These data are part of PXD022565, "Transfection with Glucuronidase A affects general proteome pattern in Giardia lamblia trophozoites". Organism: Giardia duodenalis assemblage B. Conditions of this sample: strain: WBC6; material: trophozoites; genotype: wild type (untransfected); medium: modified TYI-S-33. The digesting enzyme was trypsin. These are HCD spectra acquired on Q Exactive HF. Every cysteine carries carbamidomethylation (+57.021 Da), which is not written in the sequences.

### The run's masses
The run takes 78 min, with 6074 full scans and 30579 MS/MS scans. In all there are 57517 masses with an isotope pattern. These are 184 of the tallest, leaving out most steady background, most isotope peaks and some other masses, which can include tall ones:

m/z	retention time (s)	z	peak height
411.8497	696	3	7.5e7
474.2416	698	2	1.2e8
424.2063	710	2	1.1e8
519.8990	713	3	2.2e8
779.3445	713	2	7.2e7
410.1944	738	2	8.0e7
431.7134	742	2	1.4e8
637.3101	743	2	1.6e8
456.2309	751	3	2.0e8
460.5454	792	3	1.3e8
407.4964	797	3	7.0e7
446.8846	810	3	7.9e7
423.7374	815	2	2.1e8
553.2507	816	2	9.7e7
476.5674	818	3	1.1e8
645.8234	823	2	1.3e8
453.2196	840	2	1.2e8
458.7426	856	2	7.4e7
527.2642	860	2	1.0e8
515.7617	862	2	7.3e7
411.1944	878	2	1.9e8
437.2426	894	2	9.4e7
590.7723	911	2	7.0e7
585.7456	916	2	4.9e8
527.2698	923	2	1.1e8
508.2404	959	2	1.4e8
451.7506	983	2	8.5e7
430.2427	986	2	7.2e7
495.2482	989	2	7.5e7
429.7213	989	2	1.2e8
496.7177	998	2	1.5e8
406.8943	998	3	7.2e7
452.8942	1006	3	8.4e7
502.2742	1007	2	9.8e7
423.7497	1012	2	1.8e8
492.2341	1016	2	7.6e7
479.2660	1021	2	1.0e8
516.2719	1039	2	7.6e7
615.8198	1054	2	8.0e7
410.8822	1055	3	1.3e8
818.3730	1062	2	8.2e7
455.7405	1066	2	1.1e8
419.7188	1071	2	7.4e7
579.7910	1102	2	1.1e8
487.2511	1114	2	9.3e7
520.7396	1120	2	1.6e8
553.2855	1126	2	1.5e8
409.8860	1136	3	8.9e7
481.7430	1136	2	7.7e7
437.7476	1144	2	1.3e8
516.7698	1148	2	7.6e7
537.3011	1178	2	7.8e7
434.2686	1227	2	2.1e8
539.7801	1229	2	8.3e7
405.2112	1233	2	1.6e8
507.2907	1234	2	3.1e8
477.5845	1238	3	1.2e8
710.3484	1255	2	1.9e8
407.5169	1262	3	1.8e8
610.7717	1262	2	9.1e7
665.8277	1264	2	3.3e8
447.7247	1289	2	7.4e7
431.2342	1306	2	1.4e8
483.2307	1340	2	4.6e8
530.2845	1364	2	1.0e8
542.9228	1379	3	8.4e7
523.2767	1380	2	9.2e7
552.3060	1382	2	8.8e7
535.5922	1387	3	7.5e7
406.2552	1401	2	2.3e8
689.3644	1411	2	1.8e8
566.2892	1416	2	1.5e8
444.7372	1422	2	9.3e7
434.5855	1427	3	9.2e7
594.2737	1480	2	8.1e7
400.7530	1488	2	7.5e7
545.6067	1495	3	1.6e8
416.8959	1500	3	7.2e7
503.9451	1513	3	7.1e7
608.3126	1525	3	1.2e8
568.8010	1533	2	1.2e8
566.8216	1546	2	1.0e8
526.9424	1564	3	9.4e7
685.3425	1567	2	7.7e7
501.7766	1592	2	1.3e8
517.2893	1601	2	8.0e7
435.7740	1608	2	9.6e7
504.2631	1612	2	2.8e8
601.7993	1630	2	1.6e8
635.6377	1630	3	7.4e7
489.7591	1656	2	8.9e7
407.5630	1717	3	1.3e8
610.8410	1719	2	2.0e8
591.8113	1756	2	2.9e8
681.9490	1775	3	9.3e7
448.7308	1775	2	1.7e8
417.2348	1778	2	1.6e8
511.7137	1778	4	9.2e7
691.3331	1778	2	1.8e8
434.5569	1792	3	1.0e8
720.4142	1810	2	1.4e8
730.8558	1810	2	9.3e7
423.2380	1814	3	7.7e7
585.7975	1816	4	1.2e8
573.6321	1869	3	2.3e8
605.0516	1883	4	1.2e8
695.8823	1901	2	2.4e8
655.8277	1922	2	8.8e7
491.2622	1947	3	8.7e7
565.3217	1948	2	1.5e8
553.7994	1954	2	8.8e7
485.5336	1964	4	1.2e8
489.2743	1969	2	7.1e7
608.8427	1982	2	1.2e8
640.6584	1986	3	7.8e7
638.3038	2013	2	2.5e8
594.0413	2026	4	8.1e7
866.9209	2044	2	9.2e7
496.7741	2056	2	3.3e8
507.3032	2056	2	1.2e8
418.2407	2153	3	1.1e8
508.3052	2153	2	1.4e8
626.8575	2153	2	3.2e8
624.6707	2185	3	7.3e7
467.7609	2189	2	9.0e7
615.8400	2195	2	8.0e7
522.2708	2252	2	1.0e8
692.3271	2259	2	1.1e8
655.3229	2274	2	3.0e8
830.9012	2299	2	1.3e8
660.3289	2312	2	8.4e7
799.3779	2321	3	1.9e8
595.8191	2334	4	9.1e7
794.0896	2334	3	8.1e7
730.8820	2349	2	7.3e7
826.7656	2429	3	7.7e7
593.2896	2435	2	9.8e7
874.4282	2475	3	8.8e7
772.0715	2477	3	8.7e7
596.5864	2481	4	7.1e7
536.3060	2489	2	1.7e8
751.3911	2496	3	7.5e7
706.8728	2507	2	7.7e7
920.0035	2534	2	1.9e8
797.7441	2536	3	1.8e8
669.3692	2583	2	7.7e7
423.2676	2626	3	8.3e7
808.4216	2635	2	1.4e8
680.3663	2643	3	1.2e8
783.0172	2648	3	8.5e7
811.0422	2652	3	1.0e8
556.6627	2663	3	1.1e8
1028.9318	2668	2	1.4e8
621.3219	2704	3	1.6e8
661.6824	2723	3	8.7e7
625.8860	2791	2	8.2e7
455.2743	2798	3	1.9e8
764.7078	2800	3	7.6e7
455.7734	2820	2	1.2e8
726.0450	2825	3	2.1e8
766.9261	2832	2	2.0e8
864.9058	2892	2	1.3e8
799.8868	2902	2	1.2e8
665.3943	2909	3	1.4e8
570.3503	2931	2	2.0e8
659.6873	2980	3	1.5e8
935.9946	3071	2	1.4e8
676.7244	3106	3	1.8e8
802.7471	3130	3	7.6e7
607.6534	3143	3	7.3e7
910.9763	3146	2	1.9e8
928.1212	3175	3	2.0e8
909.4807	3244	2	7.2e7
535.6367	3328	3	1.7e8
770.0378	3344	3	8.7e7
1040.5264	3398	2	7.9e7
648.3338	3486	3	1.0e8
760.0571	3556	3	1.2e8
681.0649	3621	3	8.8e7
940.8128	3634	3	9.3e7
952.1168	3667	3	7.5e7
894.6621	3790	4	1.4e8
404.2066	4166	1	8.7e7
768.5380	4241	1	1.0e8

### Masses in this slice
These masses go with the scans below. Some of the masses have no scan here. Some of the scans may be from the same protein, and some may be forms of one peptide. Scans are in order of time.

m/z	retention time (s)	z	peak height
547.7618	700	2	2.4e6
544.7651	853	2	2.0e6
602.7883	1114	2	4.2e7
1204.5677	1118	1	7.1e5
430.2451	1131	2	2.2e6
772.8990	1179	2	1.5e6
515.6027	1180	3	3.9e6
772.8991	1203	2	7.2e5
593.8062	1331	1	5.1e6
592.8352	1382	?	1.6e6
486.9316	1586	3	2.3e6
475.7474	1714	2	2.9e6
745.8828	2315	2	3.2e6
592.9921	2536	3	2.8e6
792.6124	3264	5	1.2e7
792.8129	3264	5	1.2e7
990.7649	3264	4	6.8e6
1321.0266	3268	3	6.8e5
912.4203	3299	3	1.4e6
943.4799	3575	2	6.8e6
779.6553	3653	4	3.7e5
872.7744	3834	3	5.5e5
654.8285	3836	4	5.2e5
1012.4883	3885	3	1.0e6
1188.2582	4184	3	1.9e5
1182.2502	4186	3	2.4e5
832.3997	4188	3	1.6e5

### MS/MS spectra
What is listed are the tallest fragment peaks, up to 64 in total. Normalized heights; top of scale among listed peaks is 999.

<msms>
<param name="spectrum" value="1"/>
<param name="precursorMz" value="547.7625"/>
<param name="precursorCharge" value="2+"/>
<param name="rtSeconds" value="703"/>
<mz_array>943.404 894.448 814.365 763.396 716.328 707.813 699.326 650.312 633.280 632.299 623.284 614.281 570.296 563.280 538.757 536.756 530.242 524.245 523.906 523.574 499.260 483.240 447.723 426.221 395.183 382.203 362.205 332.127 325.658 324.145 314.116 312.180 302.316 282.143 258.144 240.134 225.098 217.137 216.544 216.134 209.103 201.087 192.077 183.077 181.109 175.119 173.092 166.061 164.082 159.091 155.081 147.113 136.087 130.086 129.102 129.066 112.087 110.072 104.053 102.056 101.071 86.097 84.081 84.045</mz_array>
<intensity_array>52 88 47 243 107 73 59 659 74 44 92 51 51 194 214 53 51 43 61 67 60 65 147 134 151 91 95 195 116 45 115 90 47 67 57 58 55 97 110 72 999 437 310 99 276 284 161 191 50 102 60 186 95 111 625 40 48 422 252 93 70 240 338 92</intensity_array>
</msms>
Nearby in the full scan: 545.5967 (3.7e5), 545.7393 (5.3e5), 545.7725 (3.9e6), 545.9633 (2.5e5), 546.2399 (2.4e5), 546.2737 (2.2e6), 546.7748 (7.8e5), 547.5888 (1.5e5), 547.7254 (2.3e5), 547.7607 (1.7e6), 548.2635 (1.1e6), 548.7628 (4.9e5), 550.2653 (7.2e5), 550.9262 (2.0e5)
Proposed sequence: EAMISHNHR, almost certain
Ion assignments: 650.312: y5+, 201.087: b2+, 110.072: imm. H, 175.119: y1+, 104.053: imm. M, 763.396: y6+, 86.097: imm. L/I, 538.757: precursor-H2O++, 332.127: b3+, 563.280: y4+, 173.092: a2+, 447.723: y7++, 426.221: y3+, 325.658: y5++, 314.116: b3-H2O+, 183.077: b2-H2O+, 102.056: a1+, 84.045: imm. E-H2O, 382.203: y6++, 312.180: y2+, 633.280: y5-NH3+, 282.143: y4++, 483.240: y8++, 225.098: SH internal, 112.087: imm. R-NH3, 632.299: y5-H2O+
Probably mixed in: AHWSSKEDEAHSQK, 3+, precursor 547.25. Ions: 147.113: y1+, 209.103: b2+, 362.205: y3+, 395.183: b3+, 499.260: y4+, 570.296: y5+, 814.365: y7+

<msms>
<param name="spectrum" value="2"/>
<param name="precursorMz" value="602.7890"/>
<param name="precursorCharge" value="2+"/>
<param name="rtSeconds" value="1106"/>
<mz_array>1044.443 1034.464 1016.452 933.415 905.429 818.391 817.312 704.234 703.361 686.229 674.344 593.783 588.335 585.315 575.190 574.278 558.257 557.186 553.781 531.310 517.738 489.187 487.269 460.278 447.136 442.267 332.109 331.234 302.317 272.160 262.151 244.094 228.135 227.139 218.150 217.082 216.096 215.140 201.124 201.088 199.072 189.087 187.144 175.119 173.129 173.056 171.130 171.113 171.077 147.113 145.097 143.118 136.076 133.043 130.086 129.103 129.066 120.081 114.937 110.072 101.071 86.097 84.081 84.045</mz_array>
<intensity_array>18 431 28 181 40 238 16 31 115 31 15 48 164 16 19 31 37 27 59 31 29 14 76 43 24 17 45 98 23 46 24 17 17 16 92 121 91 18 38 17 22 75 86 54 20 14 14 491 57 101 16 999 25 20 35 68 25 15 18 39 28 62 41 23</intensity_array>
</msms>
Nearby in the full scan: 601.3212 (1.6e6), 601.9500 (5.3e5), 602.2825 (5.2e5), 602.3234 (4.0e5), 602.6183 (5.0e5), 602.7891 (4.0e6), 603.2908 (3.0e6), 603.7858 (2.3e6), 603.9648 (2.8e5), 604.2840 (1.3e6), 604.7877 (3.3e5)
Proposed sequence: AVTDDDGAELAK, almost certain
Ion assignments: 143.118: a2+, 171.113: b2+, 1034.464: y10+, 818.391: y8+, 933.415: y9+, 588.335: y6+, 217.082: TD internal, 703.361: y7+, 147.113: y1+, 331.234: y3+, 218.150: y2+, 189.087: TD-CO internal, 129.103: y1-H2O+, 86.097: imm. L/I, 593.783: precursor-H2O++, 272.160: b3+, 332.109: TDD internal, 460.278: y4+, 84.081: imm. K-NH3, 201.124: y2-NH3+, 130.086: y1-NH3+, 531.310: y5+, 517.738: y10++, 101.071: GA-CO internal, 1016.452: y10-H2O+, 129.066: GA internal, 447.136: TDDD internal, 84.045: imm. E-H2O, 199.072: TD-H2O internal, 201.088: AE internal, 244.094: DGA internal, 442.267: y4-H2O+, 173.056: DG internal

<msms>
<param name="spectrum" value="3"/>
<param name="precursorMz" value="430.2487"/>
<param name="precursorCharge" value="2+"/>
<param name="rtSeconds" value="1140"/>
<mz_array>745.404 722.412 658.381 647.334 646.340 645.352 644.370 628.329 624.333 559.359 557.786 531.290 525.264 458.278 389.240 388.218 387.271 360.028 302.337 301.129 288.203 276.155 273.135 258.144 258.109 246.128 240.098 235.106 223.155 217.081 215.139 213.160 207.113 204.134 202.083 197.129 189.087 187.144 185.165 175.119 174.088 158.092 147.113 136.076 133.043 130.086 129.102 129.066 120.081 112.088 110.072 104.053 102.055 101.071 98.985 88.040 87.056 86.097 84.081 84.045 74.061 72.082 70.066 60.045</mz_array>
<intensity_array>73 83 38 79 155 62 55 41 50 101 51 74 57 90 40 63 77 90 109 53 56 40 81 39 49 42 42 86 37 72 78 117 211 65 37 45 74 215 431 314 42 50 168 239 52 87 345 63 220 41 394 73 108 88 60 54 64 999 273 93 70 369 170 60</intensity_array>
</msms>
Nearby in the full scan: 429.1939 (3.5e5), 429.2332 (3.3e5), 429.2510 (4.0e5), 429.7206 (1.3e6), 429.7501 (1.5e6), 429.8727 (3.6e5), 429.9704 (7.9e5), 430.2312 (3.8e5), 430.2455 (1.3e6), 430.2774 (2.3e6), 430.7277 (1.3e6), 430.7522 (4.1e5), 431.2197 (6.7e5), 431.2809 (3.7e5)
Proposed sequence: TIGSIPSGK, about even; alternatively LVEQLEK with an M+1 precursor, less likely; alternatively TLLAEQGK, less likely
The fragments do not clearly separate these candidates.
Ion assignments (best match): 86.097: imm. L/I, 129.102: y1-H2O+, 84.081: imm. K-NH3, 187.144: a2+, 70.066: imm. P, 147.113: y1+, 130.086: y1-NH3+, 215.139: b2+, 74.061: a1+, 204.134: y2+, 388.218: y4+, 645.352: y7+, 60.045: imm. S, 197.129: b2-H2O+, 628.329: y7-NH3+, 258.144: IGS internal

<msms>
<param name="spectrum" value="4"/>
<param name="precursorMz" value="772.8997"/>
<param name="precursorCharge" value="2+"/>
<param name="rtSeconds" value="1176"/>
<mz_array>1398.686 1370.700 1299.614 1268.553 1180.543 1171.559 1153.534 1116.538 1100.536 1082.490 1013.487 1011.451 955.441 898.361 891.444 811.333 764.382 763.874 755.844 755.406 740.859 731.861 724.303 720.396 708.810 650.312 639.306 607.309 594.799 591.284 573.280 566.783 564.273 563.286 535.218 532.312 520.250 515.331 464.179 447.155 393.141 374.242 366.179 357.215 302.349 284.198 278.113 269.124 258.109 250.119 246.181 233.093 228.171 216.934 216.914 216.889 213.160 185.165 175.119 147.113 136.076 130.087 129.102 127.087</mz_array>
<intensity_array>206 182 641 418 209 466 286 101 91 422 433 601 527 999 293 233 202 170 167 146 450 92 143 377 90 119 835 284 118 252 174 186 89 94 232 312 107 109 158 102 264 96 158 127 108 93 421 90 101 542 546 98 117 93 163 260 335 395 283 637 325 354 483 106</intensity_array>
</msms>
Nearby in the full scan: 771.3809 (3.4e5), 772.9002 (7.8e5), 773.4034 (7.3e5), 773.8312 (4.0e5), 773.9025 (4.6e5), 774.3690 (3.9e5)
Proposed sequence: VLAEVRDDDSAQVK, almost certain
Ion assignments: 1299.614: b12+, 147.113: y1+, 246.181: y2+, 129.102: y1-H2O+, 1171.559: b11+, 1013.487: b9+, 185.165: a2+, 130.087: y1-NH3+, 213.160: b2+, 532.312: y5+, 1398.686: b13+, 764.382: precursor-NH3++, 566.783: y10++, 1370.700: a13+, 357.215: y3-NH3+, 650.312: b12++, 228.171: y2-H2O+, 374.242: y3+, 284.198: b3+
Probably mixed in: GPGGPPGAPGGPGGPM[Oxidation]NR, 2+, precursor 773.36. Ions: 175.119: y1+, 269.124: b4+, 366.179: b5+, 520.250: b7+, 591.284: b8+, 955.441: y10+

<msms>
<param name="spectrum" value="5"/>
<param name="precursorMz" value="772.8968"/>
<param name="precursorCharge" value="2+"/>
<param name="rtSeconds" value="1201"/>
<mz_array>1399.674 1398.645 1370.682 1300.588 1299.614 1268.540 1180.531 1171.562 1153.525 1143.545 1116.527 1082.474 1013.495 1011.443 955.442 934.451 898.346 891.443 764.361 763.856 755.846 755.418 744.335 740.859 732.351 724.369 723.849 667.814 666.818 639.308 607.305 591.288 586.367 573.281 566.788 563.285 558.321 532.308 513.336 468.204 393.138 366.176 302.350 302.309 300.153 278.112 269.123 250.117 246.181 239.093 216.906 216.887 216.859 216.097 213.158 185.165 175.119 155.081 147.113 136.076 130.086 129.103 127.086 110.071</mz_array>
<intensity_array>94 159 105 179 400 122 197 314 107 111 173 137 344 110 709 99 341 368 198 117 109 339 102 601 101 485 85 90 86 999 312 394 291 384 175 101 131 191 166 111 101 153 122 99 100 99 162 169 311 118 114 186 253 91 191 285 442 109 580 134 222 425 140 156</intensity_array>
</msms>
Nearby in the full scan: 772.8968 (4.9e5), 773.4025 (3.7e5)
The same precursor as scan 4 and at about the same time. Recurring here: scan 4's b2+, b9+, b11+, b12+, y1+, y2+, y5+ and y10++.
Proposed sequence: VLAEVRDDDSAQVK, highly likely
Ion assignments: 147.113: y1+, 129.103: y1-H2O+, 1299.614: b12+, 1013.495: b9+, 1171.562: b11+, 246.181: y2+, 185.165: a2+, 130.086: y1-NH3+, 532.308: y5+, 213.158: b2+, 566.788: y10++, 300.153: AEV internal, 666.818: y12++
Probably mixed in: GPGGPPGAPGGPGGPM[Oxidation]NR, 2+, precursor 773.36. Ions: 155.081: b2+, 175.119: y1+, 269.123: b4+, 366.176: b5+, 591.288: b8+, 955.442: y10+

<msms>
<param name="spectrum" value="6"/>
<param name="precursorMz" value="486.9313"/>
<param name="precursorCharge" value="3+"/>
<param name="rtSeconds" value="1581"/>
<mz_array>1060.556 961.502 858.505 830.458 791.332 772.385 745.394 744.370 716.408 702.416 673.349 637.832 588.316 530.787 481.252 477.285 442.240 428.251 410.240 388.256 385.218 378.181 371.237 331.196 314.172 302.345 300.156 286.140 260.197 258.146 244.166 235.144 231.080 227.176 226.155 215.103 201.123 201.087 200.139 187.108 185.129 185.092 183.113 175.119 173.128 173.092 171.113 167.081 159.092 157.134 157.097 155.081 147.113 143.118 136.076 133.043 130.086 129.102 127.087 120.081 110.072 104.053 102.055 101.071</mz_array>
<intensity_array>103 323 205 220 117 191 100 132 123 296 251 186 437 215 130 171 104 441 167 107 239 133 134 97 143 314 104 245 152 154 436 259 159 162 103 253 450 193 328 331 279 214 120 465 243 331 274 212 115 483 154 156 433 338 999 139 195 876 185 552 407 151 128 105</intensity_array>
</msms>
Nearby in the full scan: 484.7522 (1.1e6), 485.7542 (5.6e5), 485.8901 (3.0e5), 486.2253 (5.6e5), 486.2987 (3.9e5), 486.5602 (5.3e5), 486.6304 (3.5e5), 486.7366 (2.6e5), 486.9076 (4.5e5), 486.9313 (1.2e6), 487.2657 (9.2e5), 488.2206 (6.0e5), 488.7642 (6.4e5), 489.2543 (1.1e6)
Proposed sequence: IADVVMNKPICAK, almost certain
Ion assignments: 129.102: y1-H2O+, 157.134: a2+, 201.123: y2-NH3+, 588.316: y5+, 147.113: y1+, 200.139: y2-H2O+, 961.502: y8+, 185.129: b2+, 673.349: y12++, 286.140: ADV internal, 830.458: y7+, 530.787: y9++, 130.086: y1-NH3+, 637.832: y11++, 104.053: imm. M, 314.172: DVV internal, 133.043: imm. C(cam), 378.181: y3+, 481.252: y8++, 716.408: y6+, 300.156: b3+, 1060.556: y9+

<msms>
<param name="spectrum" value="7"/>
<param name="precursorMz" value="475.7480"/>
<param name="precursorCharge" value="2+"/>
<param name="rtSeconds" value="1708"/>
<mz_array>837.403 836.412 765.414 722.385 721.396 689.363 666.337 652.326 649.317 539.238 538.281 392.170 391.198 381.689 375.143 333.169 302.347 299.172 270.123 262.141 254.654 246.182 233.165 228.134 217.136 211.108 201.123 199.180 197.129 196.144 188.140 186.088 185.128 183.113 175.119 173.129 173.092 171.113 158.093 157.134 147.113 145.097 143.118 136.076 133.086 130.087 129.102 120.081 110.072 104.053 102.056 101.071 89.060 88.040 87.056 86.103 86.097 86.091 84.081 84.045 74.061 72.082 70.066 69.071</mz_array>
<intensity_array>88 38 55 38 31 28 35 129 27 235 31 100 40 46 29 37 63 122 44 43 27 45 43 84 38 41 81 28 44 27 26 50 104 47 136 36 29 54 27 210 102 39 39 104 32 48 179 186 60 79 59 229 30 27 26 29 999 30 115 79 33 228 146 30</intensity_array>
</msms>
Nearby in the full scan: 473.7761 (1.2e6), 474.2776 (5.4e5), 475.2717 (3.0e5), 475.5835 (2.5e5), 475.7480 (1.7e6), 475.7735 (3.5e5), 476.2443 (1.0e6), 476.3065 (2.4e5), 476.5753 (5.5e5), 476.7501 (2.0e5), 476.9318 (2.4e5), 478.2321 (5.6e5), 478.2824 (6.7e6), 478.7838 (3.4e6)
Proposed sequence: LGQIFGCR, almost certain
Ion assignments: 86.097: imm. L/I, 539.238: y4+, 101.071: imm. Q, 120.081: imm. F, 175.119: y1+, 652.326: y5+, 299.172: b3+, 392.170: y3+, 837.403: y7+, 84.045: imm. Q-NH3, 171.113: b2+, 186.088: GQ internal, 270.123: y4++, 143.118: a2+, 375.143: y3-NH3+, 158.093: y1-NH3+

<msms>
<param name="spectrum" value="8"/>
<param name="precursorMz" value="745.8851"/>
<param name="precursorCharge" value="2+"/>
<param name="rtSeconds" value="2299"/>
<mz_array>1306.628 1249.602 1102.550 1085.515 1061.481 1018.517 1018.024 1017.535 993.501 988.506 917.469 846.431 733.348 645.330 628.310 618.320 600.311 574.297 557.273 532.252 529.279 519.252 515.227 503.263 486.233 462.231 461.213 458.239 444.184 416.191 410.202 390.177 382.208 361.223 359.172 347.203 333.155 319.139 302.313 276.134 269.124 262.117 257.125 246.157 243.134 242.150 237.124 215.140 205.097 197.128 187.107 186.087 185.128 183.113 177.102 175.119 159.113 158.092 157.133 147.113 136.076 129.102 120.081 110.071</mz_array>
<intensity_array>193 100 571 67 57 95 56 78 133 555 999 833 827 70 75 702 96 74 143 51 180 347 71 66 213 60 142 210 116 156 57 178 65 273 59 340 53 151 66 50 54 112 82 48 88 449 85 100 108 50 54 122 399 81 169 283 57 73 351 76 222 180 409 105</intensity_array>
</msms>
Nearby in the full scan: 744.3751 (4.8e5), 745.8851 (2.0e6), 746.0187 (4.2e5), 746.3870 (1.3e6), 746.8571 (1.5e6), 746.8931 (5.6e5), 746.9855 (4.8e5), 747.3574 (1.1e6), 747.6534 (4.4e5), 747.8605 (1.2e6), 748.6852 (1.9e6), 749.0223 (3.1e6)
Proposed sequence: LAGFNAAIDVGDTAR, almost certain
Ion assignments: 917.469: y9+, 846.431: y8+, 733.348: y7+, 618.320: y6+, 1102.550: y11+, 988.506: y10+, 242.150: b3+, 120.081: imm. F, 185.128: b2+, 157.133: a2+, 519.252: y5+, 347.203: y3+, 175.119: y1+, 486.233: b5-NH3+, 1306.628: y13+, 390.177: AGFN internal, 177.102: GF-CO internal, 319.139: GFN internal, 557.273: b6-NH3+, 186.087: NA internal, 262.117: FN internal, 205.097: GF internal, 600.311: y6-H2O+, 257.125: NAA internal, 628.310: b7-NH3+, 574.297: b6+, 158.092: y1-NH3+, 645.330: b7+, 1085.515: y11-NH3+, 503.263: b5+, 462.231: y4+, 333.155: FNA internal, 276.134: AGF internal, 246.157: y2+

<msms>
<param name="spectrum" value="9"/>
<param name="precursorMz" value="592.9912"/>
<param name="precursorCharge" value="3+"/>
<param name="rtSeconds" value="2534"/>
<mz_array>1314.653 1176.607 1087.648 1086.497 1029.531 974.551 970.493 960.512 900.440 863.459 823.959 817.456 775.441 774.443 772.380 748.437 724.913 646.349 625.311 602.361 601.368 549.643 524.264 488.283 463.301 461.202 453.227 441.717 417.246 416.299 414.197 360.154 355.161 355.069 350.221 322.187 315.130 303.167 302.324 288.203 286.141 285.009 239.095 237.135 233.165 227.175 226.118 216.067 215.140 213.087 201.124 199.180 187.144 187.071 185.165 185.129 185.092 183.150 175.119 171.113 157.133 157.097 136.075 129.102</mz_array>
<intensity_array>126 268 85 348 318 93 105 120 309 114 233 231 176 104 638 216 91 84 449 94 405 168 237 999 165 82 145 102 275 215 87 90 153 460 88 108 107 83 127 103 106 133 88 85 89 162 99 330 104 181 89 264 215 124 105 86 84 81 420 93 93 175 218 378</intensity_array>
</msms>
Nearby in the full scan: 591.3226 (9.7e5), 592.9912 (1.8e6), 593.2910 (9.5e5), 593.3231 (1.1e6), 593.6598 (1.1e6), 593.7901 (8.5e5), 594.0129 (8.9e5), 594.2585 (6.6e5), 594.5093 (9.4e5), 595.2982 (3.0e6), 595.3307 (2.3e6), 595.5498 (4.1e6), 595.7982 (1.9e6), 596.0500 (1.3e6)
Proposed sequence: LLVHPQEPDFIALER, almost certain
Ion assignments: 488.283: y4+, 175.119: y1+, 601.368: y5+, 1029.531: b9+, 417.246: y3+, 1176.607: b10+, 199.180: a2+, 817.456: b7+, 748.437: y6+, 463.301: b4+, 227.175: b2+, 355.161: PQE internal, 1314.653: y11+, 960.512: y8+, 863.459: y7+, 360.154: PDF internal
Probably mixed in: VGEQFTAMFR, 2+, precursor 593.29. Ions: 157.097: b2+, 286.141: b3+, 322.187: y2+, 414.197: b4+, 453.227: y3+, 524.264: y4+, 625.311: y5+, 772.380: y6+, 900.440: y7+, 1086.497: y9+

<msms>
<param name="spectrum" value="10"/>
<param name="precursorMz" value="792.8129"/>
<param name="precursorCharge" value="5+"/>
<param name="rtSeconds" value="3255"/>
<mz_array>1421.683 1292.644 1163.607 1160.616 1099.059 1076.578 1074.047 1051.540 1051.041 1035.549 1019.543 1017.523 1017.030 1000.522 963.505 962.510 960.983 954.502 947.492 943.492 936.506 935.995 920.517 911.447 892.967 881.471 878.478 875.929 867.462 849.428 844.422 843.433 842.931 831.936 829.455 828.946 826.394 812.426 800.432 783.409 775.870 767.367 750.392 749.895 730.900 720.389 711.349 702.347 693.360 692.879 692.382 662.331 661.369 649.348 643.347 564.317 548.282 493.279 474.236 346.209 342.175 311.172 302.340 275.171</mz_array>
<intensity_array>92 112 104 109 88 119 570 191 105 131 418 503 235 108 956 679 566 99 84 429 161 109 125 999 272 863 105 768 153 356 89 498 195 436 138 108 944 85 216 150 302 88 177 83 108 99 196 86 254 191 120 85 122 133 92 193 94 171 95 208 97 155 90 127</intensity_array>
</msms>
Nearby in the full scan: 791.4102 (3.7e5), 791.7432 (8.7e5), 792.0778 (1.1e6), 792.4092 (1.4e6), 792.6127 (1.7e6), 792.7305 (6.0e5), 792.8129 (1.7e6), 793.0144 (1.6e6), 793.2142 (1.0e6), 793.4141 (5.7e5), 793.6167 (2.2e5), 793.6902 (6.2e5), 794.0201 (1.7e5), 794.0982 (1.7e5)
Proposed sequence: GMIPHLAELPTKYPNVYLVAVTEEEQDKVEAFAQK with an M+2 precursor, almost certain
Ion assignments: 911.447: y16++, 826.394: y14++, 881.471: b16++, 875.929: y15++, 962.510: b9+, 960.983: y17++, 1017.523: y18++, 831.936: b15++, 1019.543: b18++, 849.428: b8+, 775.870: y13++, 693.360: y6+, 346.209: y3+, 711.349: y12++, 564.317: y5+, 493.279: y4+, 311.172: PNV internal, 649.348: b6+, 1035.549: y9+, 275.171: y2+, 920.517: y8+, 661.369: PHLAEL internal, 1292.644: y11+, 1160.616: b11+, 1163.607: y10+, 720.389: b7+, 474.236: YPNV internal, 548.282: PHLAE internal, 1421.683: y12+, 1099.059: y19++, 702.347: y12-H2O++

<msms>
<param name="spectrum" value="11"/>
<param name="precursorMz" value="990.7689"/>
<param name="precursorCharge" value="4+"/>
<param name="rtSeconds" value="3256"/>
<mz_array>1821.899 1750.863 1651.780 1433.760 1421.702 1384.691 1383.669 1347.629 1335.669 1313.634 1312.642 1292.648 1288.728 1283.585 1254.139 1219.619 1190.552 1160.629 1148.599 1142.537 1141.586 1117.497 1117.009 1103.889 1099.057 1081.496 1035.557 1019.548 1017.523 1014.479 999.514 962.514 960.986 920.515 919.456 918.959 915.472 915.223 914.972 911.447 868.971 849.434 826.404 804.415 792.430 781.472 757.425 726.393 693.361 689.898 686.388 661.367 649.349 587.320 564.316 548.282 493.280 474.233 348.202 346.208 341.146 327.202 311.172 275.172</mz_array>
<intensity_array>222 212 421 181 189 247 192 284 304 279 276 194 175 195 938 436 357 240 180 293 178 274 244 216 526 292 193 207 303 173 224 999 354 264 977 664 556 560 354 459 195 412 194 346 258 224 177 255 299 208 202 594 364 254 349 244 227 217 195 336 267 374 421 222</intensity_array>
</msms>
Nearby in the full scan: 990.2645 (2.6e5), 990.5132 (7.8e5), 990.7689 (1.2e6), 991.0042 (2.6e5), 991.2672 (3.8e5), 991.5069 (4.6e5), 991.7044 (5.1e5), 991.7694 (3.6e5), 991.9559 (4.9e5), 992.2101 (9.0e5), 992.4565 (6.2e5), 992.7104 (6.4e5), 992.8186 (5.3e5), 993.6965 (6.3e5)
Proposed sequence: GMIPHLAELPTKYPNVYLVAVTEEEQDKVEAFAQK with an M+2 precursor, almost certain
Ion assignments: 962.514: b9+, 1254.139: y22++, 661.367: PHLAEL internal, 1099.057: y19++, 911.447: y16++, 1219.619: y32+++, 1651.780: y14+, 311.172: PNV internal, 849.434: b8+, 327.202: PTK internal, 649.349: b6+, 960.986: y17++, 564.316: y5+, 346.208: y3+, 1335.669: y23++, 1017.523: y18++, 693.361: y6+, 920.515: y8+, 792.430: y7+, 726.393: b13++, 587.320: PTKYP internal, 548.282: PHLAE internal, 1160.629: b11+, 493.280: y4+, 999.514: y26+++, 275.172: y2+, 1821.899: y16+, 474.233: YPNV internal, 1103.889: y29+++, 1750.863: y15+, 1019.548: b18++, 686.388: PNVYLV internal, 348.202: IPH internal, 826.404: y14++, 1292.648: y11+, 1035.557: y9+, 1421.702: y12+, 1433.760: b13-H2O+, 1148.599: y20++, 1141.586: y30+++, 1288.728: b12+

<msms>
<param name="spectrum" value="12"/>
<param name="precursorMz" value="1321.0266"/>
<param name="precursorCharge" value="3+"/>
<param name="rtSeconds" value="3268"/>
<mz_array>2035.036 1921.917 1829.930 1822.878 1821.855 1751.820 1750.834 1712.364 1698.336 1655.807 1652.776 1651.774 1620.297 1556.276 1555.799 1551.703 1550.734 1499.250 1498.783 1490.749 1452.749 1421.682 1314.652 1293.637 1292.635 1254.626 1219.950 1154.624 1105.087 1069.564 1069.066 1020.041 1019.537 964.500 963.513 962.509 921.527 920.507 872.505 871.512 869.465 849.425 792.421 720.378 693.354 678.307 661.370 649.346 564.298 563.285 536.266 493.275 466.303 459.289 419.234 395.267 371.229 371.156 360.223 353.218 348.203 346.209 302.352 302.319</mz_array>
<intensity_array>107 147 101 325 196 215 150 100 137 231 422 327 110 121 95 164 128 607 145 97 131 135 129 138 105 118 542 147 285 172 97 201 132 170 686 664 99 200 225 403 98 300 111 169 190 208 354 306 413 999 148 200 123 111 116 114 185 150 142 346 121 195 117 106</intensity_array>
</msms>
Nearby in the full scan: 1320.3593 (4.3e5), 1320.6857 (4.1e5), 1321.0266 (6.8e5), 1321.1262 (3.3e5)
Proposed sequence: GMIPHLAELPTKYPN[Deamidated]VYLVAVTEEEQDKVEAFAQK with an M+2 precursor, highly likely
Ion assignments: 963.513: b17++, 962.509: b9+, 1499.250: y26++, 1219.950: y32+++, 1652.776: y14+ M+1, 1651.774: y14+, 649.346: b6+, 849.425: b8+, 1105.087: b20++, 1655.807: y29++, 1020.041: b18++, 493.275: y4+, 920.507: y8+, 1821.855: y16+, 346.209: y3+, 693.354: y6+, 371.229: VAVT internal, 1069.564: b19++, 720.378: b7+, 1750.834: y15+, 536.266: b5+, 1154.624: b21++, 1293.637: y11+ M+1, 1698.336: b30++, 1421.682: y12+, 1314.652: precursor-NH3+++, 1550.734: y13+, 348.203: IPH internal, 1254.626: y22++, 792.421: y7+, 1620.297: y28++, 1292.635: y11+, 1712.364: y30++, 1490.749: y26-NH3++, 1555.799: y27++

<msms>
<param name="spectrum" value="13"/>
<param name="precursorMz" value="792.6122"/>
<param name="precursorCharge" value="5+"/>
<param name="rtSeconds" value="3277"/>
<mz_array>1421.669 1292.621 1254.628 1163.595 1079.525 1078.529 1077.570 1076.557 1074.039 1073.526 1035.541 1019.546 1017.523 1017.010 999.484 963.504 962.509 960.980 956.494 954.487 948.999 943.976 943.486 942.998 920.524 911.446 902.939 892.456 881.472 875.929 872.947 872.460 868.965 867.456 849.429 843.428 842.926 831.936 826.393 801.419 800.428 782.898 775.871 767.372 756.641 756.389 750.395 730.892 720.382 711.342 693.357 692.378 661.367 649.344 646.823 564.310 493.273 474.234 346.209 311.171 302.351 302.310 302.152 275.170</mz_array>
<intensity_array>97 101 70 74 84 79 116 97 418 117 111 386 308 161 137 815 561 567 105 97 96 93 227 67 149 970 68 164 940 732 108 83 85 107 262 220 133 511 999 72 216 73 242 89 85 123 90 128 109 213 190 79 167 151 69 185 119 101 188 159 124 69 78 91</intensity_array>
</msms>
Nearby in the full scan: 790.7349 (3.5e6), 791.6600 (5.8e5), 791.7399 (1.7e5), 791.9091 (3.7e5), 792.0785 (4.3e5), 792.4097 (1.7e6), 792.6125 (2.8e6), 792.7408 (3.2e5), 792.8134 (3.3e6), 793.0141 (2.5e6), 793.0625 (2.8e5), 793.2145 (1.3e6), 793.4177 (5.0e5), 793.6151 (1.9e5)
Proposed sequence: GMIPHLAELPTKYPNVYLVAVTEEEQDKVEAFAQK with an M+1 precursor, almost certain
Ion assignments: 826.393: y14++, 911.446: y16++, 881.472: b16++, 963.504: b9+ M+1, 875.929: y15++, 960.980: y17++, 962.509: b9+, 831.936: b15++, 1019.546: b18++, 1017.523: y18++, 849.429: b8+, 775.871: y13++, 711.342: y12++, 693.357: y6+, 346.209: y3+, 564.310: y5+, 661.367: PHLAEL internal, 311.171: PNV internal, 649.344: b6+, 920.524: y8+, 493.273: y4+, 1035.541: y9+, 720.382: b7+, 872.947: b16-NH3++, 474.234: YPNV internal, 1421.669: y12+, 954.487: b17-NH3++, 275.170: y2+, 872.460: b16-H2O++, 302.152: b3+, 1163.595: y10+, 646.823: y11++, 902.939: y16-NH3++

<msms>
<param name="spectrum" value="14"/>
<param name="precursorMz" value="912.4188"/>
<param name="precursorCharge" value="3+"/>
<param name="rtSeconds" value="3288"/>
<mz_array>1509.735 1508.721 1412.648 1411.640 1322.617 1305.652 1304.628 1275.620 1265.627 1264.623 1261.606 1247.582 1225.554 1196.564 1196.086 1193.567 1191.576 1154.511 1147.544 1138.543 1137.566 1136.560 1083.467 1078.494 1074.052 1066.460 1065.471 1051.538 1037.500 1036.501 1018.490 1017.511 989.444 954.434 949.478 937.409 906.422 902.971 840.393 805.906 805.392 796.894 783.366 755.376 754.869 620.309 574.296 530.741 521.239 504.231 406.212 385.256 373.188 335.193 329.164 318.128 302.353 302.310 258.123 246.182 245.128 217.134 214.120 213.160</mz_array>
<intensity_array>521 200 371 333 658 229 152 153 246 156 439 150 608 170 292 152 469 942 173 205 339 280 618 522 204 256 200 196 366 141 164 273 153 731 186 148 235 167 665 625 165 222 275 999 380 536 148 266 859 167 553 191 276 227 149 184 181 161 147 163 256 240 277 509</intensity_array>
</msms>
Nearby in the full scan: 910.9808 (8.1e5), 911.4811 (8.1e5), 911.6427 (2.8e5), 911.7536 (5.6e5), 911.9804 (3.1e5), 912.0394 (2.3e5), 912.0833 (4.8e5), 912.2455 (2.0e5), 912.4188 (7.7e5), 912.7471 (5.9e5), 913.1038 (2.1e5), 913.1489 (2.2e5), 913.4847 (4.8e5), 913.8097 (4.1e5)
Proposed sequence: KQNEYGWTALMWAAENGYVDCVK with an M+2 precursor, almost certain
Ion assignments: 1154.511: y10+, 521.239: y4+, 954.434: y8+, 840.393: y7+, 1322.617: b11+, 1083.467: y9+, 1225.554: y11+, 406.212: y3+, 620.309: y5+, 1078.494: b9+, 1191.576: b10+, 1412.648: y12+ M+1, 1411.640: y12+, 783.366: y6+, 530.741: b9-H2O++, 1066.460: y9-NH3+, 906.422: b7+, 1065.471: y9-H2O+, 318.128: MW internal, 504.231: b8++, 246.182: y2+, 989.444: b8-H2O+, 937.409: y8-NH3+, 258.123: WA internal

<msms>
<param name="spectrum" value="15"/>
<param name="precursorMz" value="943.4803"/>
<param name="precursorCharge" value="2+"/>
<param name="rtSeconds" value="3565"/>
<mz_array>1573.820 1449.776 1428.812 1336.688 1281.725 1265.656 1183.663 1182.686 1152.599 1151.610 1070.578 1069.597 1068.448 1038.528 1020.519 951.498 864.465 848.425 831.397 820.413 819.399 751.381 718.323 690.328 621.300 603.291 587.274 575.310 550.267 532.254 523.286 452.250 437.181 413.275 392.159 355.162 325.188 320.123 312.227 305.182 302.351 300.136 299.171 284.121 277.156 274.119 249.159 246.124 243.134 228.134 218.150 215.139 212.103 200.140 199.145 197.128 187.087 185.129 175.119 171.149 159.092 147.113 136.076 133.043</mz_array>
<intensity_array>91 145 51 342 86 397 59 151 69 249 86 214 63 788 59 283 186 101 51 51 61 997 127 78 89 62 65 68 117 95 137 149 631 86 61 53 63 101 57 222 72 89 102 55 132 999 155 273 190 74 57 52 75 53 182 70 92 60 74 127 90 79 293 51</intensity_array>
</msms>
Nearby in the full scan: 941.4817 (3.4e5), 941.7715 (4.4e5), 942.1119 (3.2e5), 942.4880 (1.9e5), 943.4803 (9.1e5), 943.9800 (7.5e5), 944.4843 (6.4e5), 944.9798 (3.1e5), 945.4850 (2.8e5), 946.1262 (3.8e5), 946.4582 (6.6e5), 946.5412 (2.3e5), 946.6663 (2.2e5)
Proposed sequence: SWYLANLSSLPMAFSAK, almost certain
Ion assignments: 274.119: b2+, 751.381: y7+, 1038.528: y10+, 437.181: b3+, 1265.656: y12+, 1336.688: y13+, 136.076: imm. Y, 951.498: y9+, 246.124: a2+, 1151.610: y11+, 305.182: y3+, 864.465: y8+, 249.159: YL-CO internal, 452.250: y4+, 1449.776: y14+, 523.286: y5+, 277.156: YL internal, 718.323: b6-NH3+, 550.267: b4+, 299.171: LAN internal, 848.425: b7+, 532.254: b4-H2O+, 159.092: imm. W, 300.136: PMA internal, 621.300: b5+, 147.113: y1+, 228.134: NL internal, 603.291: b5-H2O+, 185.129: LA internal, 1020.519: y10-H2O+, 218.150: y2+, 200.140: y2-H2O+, 831.397: b7-NH3+

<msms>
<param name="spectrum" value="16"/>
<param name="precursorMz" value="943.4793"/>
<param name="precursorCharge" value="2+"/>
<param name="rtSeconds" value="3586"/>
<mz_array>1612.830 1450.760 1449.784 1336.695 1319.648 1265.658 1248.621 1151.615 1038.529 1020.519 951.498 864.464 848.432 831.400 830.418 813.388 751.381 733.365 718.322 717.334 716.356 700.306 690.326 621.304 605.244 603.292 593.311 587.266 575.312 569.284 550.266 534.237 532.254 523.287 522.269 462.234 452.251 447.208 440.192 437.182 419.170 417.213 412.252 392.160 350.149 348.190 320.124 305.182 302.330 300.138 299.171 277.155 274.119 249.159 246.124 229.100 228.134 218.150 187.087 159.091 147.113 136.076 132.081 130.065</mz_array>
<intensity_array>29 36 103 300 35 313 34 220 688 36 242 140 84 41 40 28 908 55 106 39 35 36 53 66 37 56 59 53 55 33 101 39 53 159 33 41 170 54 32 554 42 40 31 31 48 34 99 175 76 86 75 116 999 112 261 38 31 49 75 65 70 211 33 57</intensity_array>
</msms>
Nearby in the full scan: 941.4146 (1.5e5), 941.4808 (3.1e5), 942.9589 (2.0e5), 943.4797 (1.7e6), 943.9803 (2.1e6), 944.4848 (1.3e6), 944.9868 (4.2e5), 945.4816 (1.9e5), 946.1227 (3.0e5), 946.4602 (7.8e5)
Same precursor as scan 15 and at about the same time. Shared peaks include that scan's y7+, y8+, y9+, y10+, y11+, y12+, y13+ and y14+.
Proposed sequence: SWYLANLSSLPMAFSAK, almost certain
Ion assignments: 274.119: b2+, 751.381: y7+, 1038.529: y10+, 437.182: b3+, 1265.658: y12+, 1336.695: y13+, 246.124: a2+, 951.498: y9+, 1151.615: y11+, 136.076: imm. Y, 305.182: y3+, 452.251: y4+, 523.287: y5+, 864.464: y8+, 277.155: YL internal, 249.159: YL-CO internal, 718.322: b6-NH3+, 1449.784: y14+, 550.266: b4+, 300.138: PMA internal, 848.432: b7+, 299.171: LAN internal, 147.113: y1+, 621.304: b5+, 159.091: imm. W, 593.311: a5+, 603.292: b5-H2O+, 733.365: y7-H2O+, 447.208: PMAF internal, 532.254: b4-H2O+, 218.150: y2+, 350.149: WY internal, 419.170: b3-H2O+, 831.400: b7-NH3+, 462.234: YLAN internal, 830.418: b7-H2O+, 534.237: PMAFS internal, 717.334: b6-H2O+, 229.100: PM internal, 1020.519: y10-H2O+, 348.190: YLA internal, 1248.621: y12-NH3+, 522.269: a4+, 228.134: NL internal, 1612.830: y15+

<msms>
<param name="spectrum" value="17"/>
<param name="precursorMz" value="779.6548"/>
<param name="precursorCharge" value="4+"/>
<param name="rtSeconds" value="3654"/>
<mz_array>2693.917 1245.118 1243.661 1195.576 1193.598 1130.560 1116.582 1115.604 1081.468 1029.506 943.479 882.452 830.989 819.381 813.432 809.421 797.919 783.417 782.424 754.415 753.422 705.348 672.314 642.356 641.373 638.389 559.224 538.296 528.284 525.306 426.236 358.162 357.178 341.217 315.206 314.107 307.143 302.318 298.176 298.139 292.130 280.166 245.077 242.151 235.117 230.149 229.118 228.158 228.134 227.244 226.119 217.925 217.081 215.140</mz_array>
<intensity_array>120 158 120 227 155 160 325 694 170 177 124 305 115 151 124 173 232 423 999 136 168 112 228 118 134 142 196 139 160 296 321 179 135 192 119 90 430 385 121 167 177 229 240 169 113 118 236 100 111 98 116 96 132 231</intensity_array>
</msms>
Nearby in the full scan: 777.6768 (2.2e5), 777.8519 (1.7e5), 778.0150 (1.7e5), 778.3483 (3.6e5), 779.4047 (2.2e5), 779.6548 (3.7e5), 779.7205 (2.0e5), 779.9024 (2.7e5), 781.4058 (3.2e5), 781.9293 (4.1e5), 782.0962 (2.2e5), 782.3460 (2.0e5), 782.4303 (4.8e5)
Proposed sequence: SIPSLQVLDEFYQSYTKPHVPFYLSR with an M+1 precursor, about even; alternatively SIPSLQVIDEFYQSYTKPHVPFYLSR with an M+1 precursor, about even
Leucine and isoleucine cannot be told apart here.
Protein: Kinase/ ULK / Serine/threonine protein kinase (QR46_2186, A0A132NUQ1)
Ion assignments (best match): 782.424: y6+, 1115.604: y9+, 426.236: PSLQ internal, 797.919: y13++, 280.166: b3-H2O+, 1195.576: y19++, 341.217: LQV internal, 358.162: LDE internal, 1130.560: y18-NH3++, 1245.118: y20++, 638.389: PSLQVL internal, 538.296: y4+, 754.415: y12++, 943.479: y15++, 298.176: b3+

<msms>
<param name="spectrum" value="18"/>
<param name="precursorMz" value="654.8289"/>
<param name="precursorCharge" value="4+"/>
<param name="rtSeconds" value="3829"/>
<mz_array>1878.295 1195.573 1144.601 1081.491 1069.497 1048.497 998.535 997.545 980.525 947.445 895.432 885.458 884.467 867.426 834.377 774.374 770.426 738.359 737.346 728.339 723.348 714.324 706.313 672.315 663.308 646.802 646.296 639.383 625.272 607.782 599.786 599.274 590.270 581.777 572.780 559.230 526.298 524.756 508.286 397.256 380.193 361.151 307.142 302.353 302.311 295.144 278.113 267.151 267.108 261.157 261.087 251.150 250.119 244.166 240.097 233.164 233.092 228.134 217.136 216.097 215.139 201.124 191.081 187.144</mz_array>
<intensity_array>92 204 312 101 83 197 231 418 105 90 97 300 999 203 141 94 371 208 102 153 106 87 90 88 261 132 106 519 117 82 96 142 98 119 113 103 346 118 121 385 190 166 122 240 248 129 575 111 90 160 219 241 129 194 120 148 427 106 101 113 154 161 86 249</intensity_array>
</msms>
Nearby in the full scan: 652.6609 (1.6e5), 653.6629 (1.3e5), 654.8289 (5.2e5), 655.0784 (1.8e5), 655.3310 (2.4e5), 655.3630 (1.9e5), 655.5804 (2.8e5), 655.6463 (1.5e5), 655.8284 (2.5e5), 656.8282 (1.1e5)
Proposed sequence: YNTLYREEQQFFINMIEHLK, almost certain
Ion assignments: 884.467: y7+, 278.113: b2+, 639.383: y5+, 997.545: y8+, 397.256: y3+, 770.426: y6+, 526.298: y4+, 1144.601: y9+, 663.308: b10++, 187.144: TL-CO internal, 251.150: HL internal, 261.087: b2-NH3+, 867.426: y7-NH3+, 380.193: IEH internal, 361.151: b3-H2O+, 215.139: TL internal, 728.339: b11-NH3++, 599.274: b9++, 250.119: a2+, 295.144: FF internal, 508.286: y4-H2O+, 216.097: NT internal, 267.151: FF-CO internal, 228.134: IN internal, 980.525: y8-NH3+, 590.270: b9-H2O++, 267.108: EH internal, 1069.497: b8+

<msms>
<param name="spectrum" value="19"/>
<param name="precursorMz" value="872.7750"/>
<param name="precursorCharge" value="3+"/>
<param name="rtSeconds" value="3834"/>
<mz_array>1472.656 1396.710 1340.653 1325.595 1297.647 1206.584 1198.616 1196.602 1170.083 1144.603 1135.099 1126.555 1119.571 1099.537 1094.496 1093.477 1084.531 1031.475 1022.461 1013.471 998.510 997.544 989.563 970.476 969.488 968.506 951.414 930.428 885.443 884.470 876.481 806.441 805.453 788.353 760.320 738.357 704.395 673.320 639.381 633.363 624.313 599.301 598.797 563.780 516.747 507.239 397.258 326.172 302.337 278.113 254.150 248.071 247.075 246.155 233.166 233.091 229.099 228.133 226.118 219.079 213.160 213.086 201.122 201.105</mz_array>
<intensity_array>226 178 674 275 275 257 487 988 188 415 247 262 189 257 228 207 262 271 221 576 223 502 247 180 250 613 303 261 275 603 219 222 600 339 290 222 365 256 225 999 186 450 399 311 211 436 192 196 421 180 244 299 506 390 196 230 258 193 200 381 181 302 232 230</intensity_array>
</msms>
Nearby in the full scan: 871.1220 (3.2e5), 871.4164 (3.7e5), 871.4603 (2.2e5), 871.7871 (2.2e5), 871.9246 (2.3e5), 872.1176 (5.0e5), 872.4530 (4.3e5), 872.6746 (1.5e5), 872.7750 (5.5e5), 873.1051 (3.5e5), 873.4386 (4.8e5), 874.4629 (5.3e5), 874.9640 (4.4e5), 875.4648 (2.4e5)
The same neutral mass as scan 18, in a different charge state and at about the same time. Shared peaks include that scan's b2+, y3+, y5+, y7+, y8+ and y9+.
Proposed sequence: YNTLYREEQQFFINMIEHLK, highly likely
Ion assignments: 884.470: y7+, 997.544: y8+, 1144.603: y9+, 1325.595: b10+, 1472.656: b11+, 639.381: y5+, 397.258: y3+, 1119.571: y17++, 1170.083: y18++, 278.113: b2+

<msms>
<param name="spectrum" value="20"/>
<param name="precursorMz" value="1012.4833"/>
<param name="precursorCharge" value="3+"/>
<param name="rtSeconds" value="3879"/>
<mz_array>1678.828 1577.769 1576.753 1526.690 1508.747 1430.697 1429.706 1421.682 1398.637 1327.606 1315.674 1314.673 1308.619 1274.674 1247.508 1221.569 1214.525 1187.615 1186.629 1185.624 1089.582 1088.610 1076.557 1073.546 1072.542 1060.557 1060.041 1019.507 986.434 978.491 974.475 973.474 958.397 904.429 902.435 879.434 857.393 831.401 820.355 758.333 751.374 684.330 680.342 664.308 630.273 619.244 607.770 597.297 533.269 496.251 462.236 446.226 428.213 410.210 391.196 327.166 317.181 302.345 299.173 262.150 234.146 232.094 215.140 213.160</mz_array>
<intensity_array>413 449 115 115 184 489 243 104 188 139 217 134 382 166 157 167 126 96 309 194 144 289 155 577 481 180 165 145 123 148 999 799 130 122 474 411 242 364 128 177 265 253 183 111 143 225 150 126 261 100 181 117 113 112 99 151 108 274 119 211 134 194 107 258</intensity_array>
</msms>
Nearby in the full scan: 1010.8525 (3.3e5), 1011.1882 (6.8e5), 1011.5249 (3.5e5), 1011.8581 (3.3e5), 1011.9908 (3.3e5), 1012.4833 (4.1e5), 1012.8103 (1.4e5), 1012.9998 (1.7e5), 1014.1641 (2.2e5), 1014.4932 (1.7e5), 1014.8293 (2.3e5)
Proposed sequence: HMDFVGAVENNLAQSLSDQVQAFAAESR with an M+1 precursor, almost certain
Ion assignments: 902.435: y17-NH3++, 879.434: y8+, 1308.619: y12+, 751.374: y7+, 533.269: y5+, 857.393: b8+, 262.150: y2+, 1398.637: b13+, 1508.747: y14+, 680.342: y6+, 462.236: y4+, 758.333: b7+, 1221.569: y11+, 607.770: b11++, 978.491: y9+, 630.273: b5+, 1327.606: b12+, 1214.525: b11+, 986.434: b9+, 299.173: NLA internal, 1526.690: b14+, 664.308: b12++, 1421.682: y13+, 391.196: y3+

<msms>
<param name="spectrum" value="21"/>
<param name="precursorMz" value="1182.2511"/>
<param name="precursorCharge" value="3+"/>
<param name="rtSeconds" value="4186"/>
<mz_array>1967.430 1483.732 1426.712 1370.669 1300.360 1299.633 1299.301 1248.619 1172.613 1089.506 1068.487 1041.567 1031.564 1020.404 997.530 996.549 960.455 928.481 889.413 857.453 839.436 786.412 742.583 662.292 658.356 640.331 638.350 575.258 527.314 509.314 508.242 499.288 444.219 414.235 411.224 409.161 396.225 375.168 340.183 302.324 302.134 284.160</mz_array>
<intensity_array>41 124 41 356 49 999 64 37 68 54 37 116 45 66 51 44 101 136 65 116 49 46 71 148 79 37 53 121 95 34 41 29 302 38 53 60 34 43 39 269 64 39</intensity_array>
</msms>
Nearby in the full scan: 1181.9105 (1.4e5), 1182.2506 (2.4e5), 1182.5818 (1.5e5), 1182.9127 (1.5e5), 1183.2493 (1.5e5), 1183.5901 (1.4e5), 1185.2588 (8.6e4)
Proposed sequence: AGLTALMQAALMNCAETAELLAPLEANISMPDGR with an M+1 precursor, highly likely
Ion assignments: 1299.633: y12+, 1370.669: y13+, 444.219: y4+, 662.292: y6+, 928.481: b10+, 1483.732: y14+, 575.258: y5+, 1041.567: b11+, 857.453: b9+, 960.455: y9+, 527.314: b6+, 658.356: b7+, 1172.613: b12+, 889.413: y8+, 302.134: AET internal, 1089.506: y10+, 638.350: PLEANI internal, 411.224: APLE internal, 839.436: b9-H2O+, 786.412: b8+, 340.183: PLE internal, 414.235: b5+, 509.314: b6-H2O+, 396.225: b5-H2O+

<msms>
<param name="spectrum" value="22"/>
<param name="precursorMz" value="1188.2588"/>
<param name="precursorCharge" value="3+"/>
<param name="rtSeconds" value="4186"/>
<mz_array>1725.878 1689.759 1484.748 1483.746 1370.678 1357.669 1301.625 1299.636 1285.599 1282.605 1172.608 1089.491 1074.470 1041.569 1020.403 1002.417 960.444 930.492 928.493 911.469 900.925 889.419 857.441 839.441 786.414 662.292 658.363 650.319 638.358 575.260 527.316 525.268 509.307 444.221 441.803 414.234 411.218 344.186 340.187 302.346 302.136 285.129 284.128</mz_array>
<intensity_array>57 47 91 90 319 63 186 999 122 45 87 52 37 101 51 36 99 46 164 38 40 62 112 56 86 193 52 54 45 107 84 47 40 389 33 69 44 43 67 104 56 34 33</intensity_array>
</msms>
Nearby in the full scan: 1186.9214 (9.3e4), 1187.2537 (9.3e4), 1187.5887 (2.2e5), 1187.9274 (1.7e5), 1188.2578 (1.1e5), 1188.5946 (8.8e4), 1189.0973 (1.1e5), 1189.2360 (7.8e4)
Proposed sequence: AGLTALMQAALM[Oxidation]NCAETAELLAPLEANISMPDGR with an M+3 precursor, highly likely; alternatively AGLTALMQAALM[Oxidation]N[Deamidated]CAETAELLAPLEANISMPDGR with an M+2 precursor, less likely
Either deamidation, or the instrument picked a heavier isotope.
Ion assignments (best match): 1299.636: y12+, 444.221: y4+, 1370.678: y13+, 662.292: y6+, 928.493: b10+, 857.441: b9+, 575.260: y5+, 1041.569: b11+, 960.444: y9+, 1484.748: y14+ M+1, 1483.746: y14+, 786.414: b8+, 527.316: b6+, 414.234: b5+, 340.187: PLE internal, 889.419: y8+, 1725.878: y16+, 302.136: AET internal, 839.441: b9-H2O+, 650.319: y12++, 1089.491: y10+, 658.363: b7+, 525.268: PLEAN internal, 1282.605: y12-NH3+, 509.307: b6-H2O+, 911.469: b10-NH3+

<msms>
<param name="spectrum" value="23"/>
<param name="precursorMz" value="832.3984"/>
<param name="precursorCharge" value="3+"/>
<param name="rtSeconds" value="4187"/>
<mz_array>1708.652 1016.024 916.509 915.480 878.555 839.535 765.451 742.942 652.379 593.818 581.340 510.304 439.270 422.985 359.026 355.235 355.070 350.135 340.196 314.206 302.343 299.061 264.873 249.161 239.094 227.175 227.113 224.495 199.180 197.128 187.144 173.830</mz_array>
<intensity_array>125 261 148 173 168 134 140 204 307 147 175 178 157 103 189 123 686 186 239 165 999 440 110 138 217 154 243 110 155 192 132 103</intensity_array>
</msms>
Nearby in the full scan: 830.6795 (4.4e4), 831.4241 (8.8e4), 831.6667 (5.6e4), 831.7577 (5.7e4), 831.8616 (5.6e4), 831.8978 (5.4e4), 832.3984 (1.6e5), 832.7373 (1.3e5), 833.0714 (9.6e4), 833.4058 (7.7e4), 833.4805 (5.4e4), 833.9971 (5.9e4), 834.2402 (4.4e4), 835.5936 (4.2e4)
Proposed sequence: SCCIATLAFDDEAYLIAAAVLAH, highly likely
Ion assignments: 652.379: y7+, 227.113: y2+, 340.196: y3+, 510.304: y5+, 581.340: y6+, 878.555: y9+, 439.270: y4+, 765.451: y8+, 355.235: AAVL internal

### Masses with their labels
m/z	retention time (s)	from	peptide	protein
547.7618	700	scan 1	EAMISHNHR	-
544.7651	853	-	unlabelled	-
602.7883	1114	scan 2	AVTDDDGAELAK	-
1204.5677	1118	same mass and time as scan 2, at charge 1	AVTDDDGAELAK	-
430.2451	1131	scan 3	TIGSIPSGK (only a guess)	-
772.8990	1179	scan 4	VLAEVRDDDSAQVK	-
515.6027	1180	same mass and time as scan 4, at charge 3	VLAEVRDDDSAQVK	-
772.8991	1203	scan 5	VLAEVRDDDSAQVK	-
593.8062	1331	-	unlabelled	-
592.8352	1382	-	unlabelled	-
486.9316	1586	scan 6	IADVVMNKPICAK	-
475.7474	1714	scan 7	LGQIFGCR	-
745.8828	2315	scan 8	LAGFNAAIDVGDTAR	-
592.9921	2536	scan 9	LLVHPQEPDFIALER	-
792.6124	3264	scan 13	GMIPHLAELPTKYPNVYLVAVTEEEQDKVEAFAQK with an M+1 precursor	-
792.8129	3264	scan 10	GMIPHLAELPTKYPNVYLVAVTEEEQDKVEAFAQK with an M+2 precursor	-
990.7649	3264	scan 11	GMIPHLAELPTKYPNVYLVAVTEEEQDKVEAFAQK with an M+2 precursor	-
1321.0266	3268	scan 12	GMIPHLAELPTKYPN[Deamidated]VYLVAVTEEEQDKVEAFAQK with an M+2 precursor	-
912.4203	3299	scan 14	KQNEYGWTALMWAAENGYVDCVK with an M+2 precursor	-
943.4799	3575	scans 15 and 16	SWYLANLSSLPMAFSAK	-
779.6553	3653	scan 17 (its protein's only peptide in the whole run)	SIPSLQVLDEFYQSYTKPHVPFYLSR with an M+1 precursor (I or L uncertain)	Kinase/ ULK / Serine/threonine protein kinase (A0A132NUQ1) (rests on one peptide)
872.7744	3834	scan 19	YNTLYREEQQFFINMIEHLK	-
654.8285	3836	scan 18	YNTLYREEQQFFINMIEHLK	-
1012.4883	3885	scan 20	HMDFVGAVENNLAQSLSDQVQAFAAESR with an M+1 precursor	-
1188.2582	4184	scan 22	AGLTALMQAALM[Oxidation]NCAETAELLAPLEANISMPDGR with an M+3 precursor	-
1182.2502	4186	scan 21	AGLTALMQAALMNCAETAELLAPLEANISMPDGR with an M+1 precursor	-
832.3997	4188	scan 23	SCCIATLAFDDEAYLIAAAVLAH	-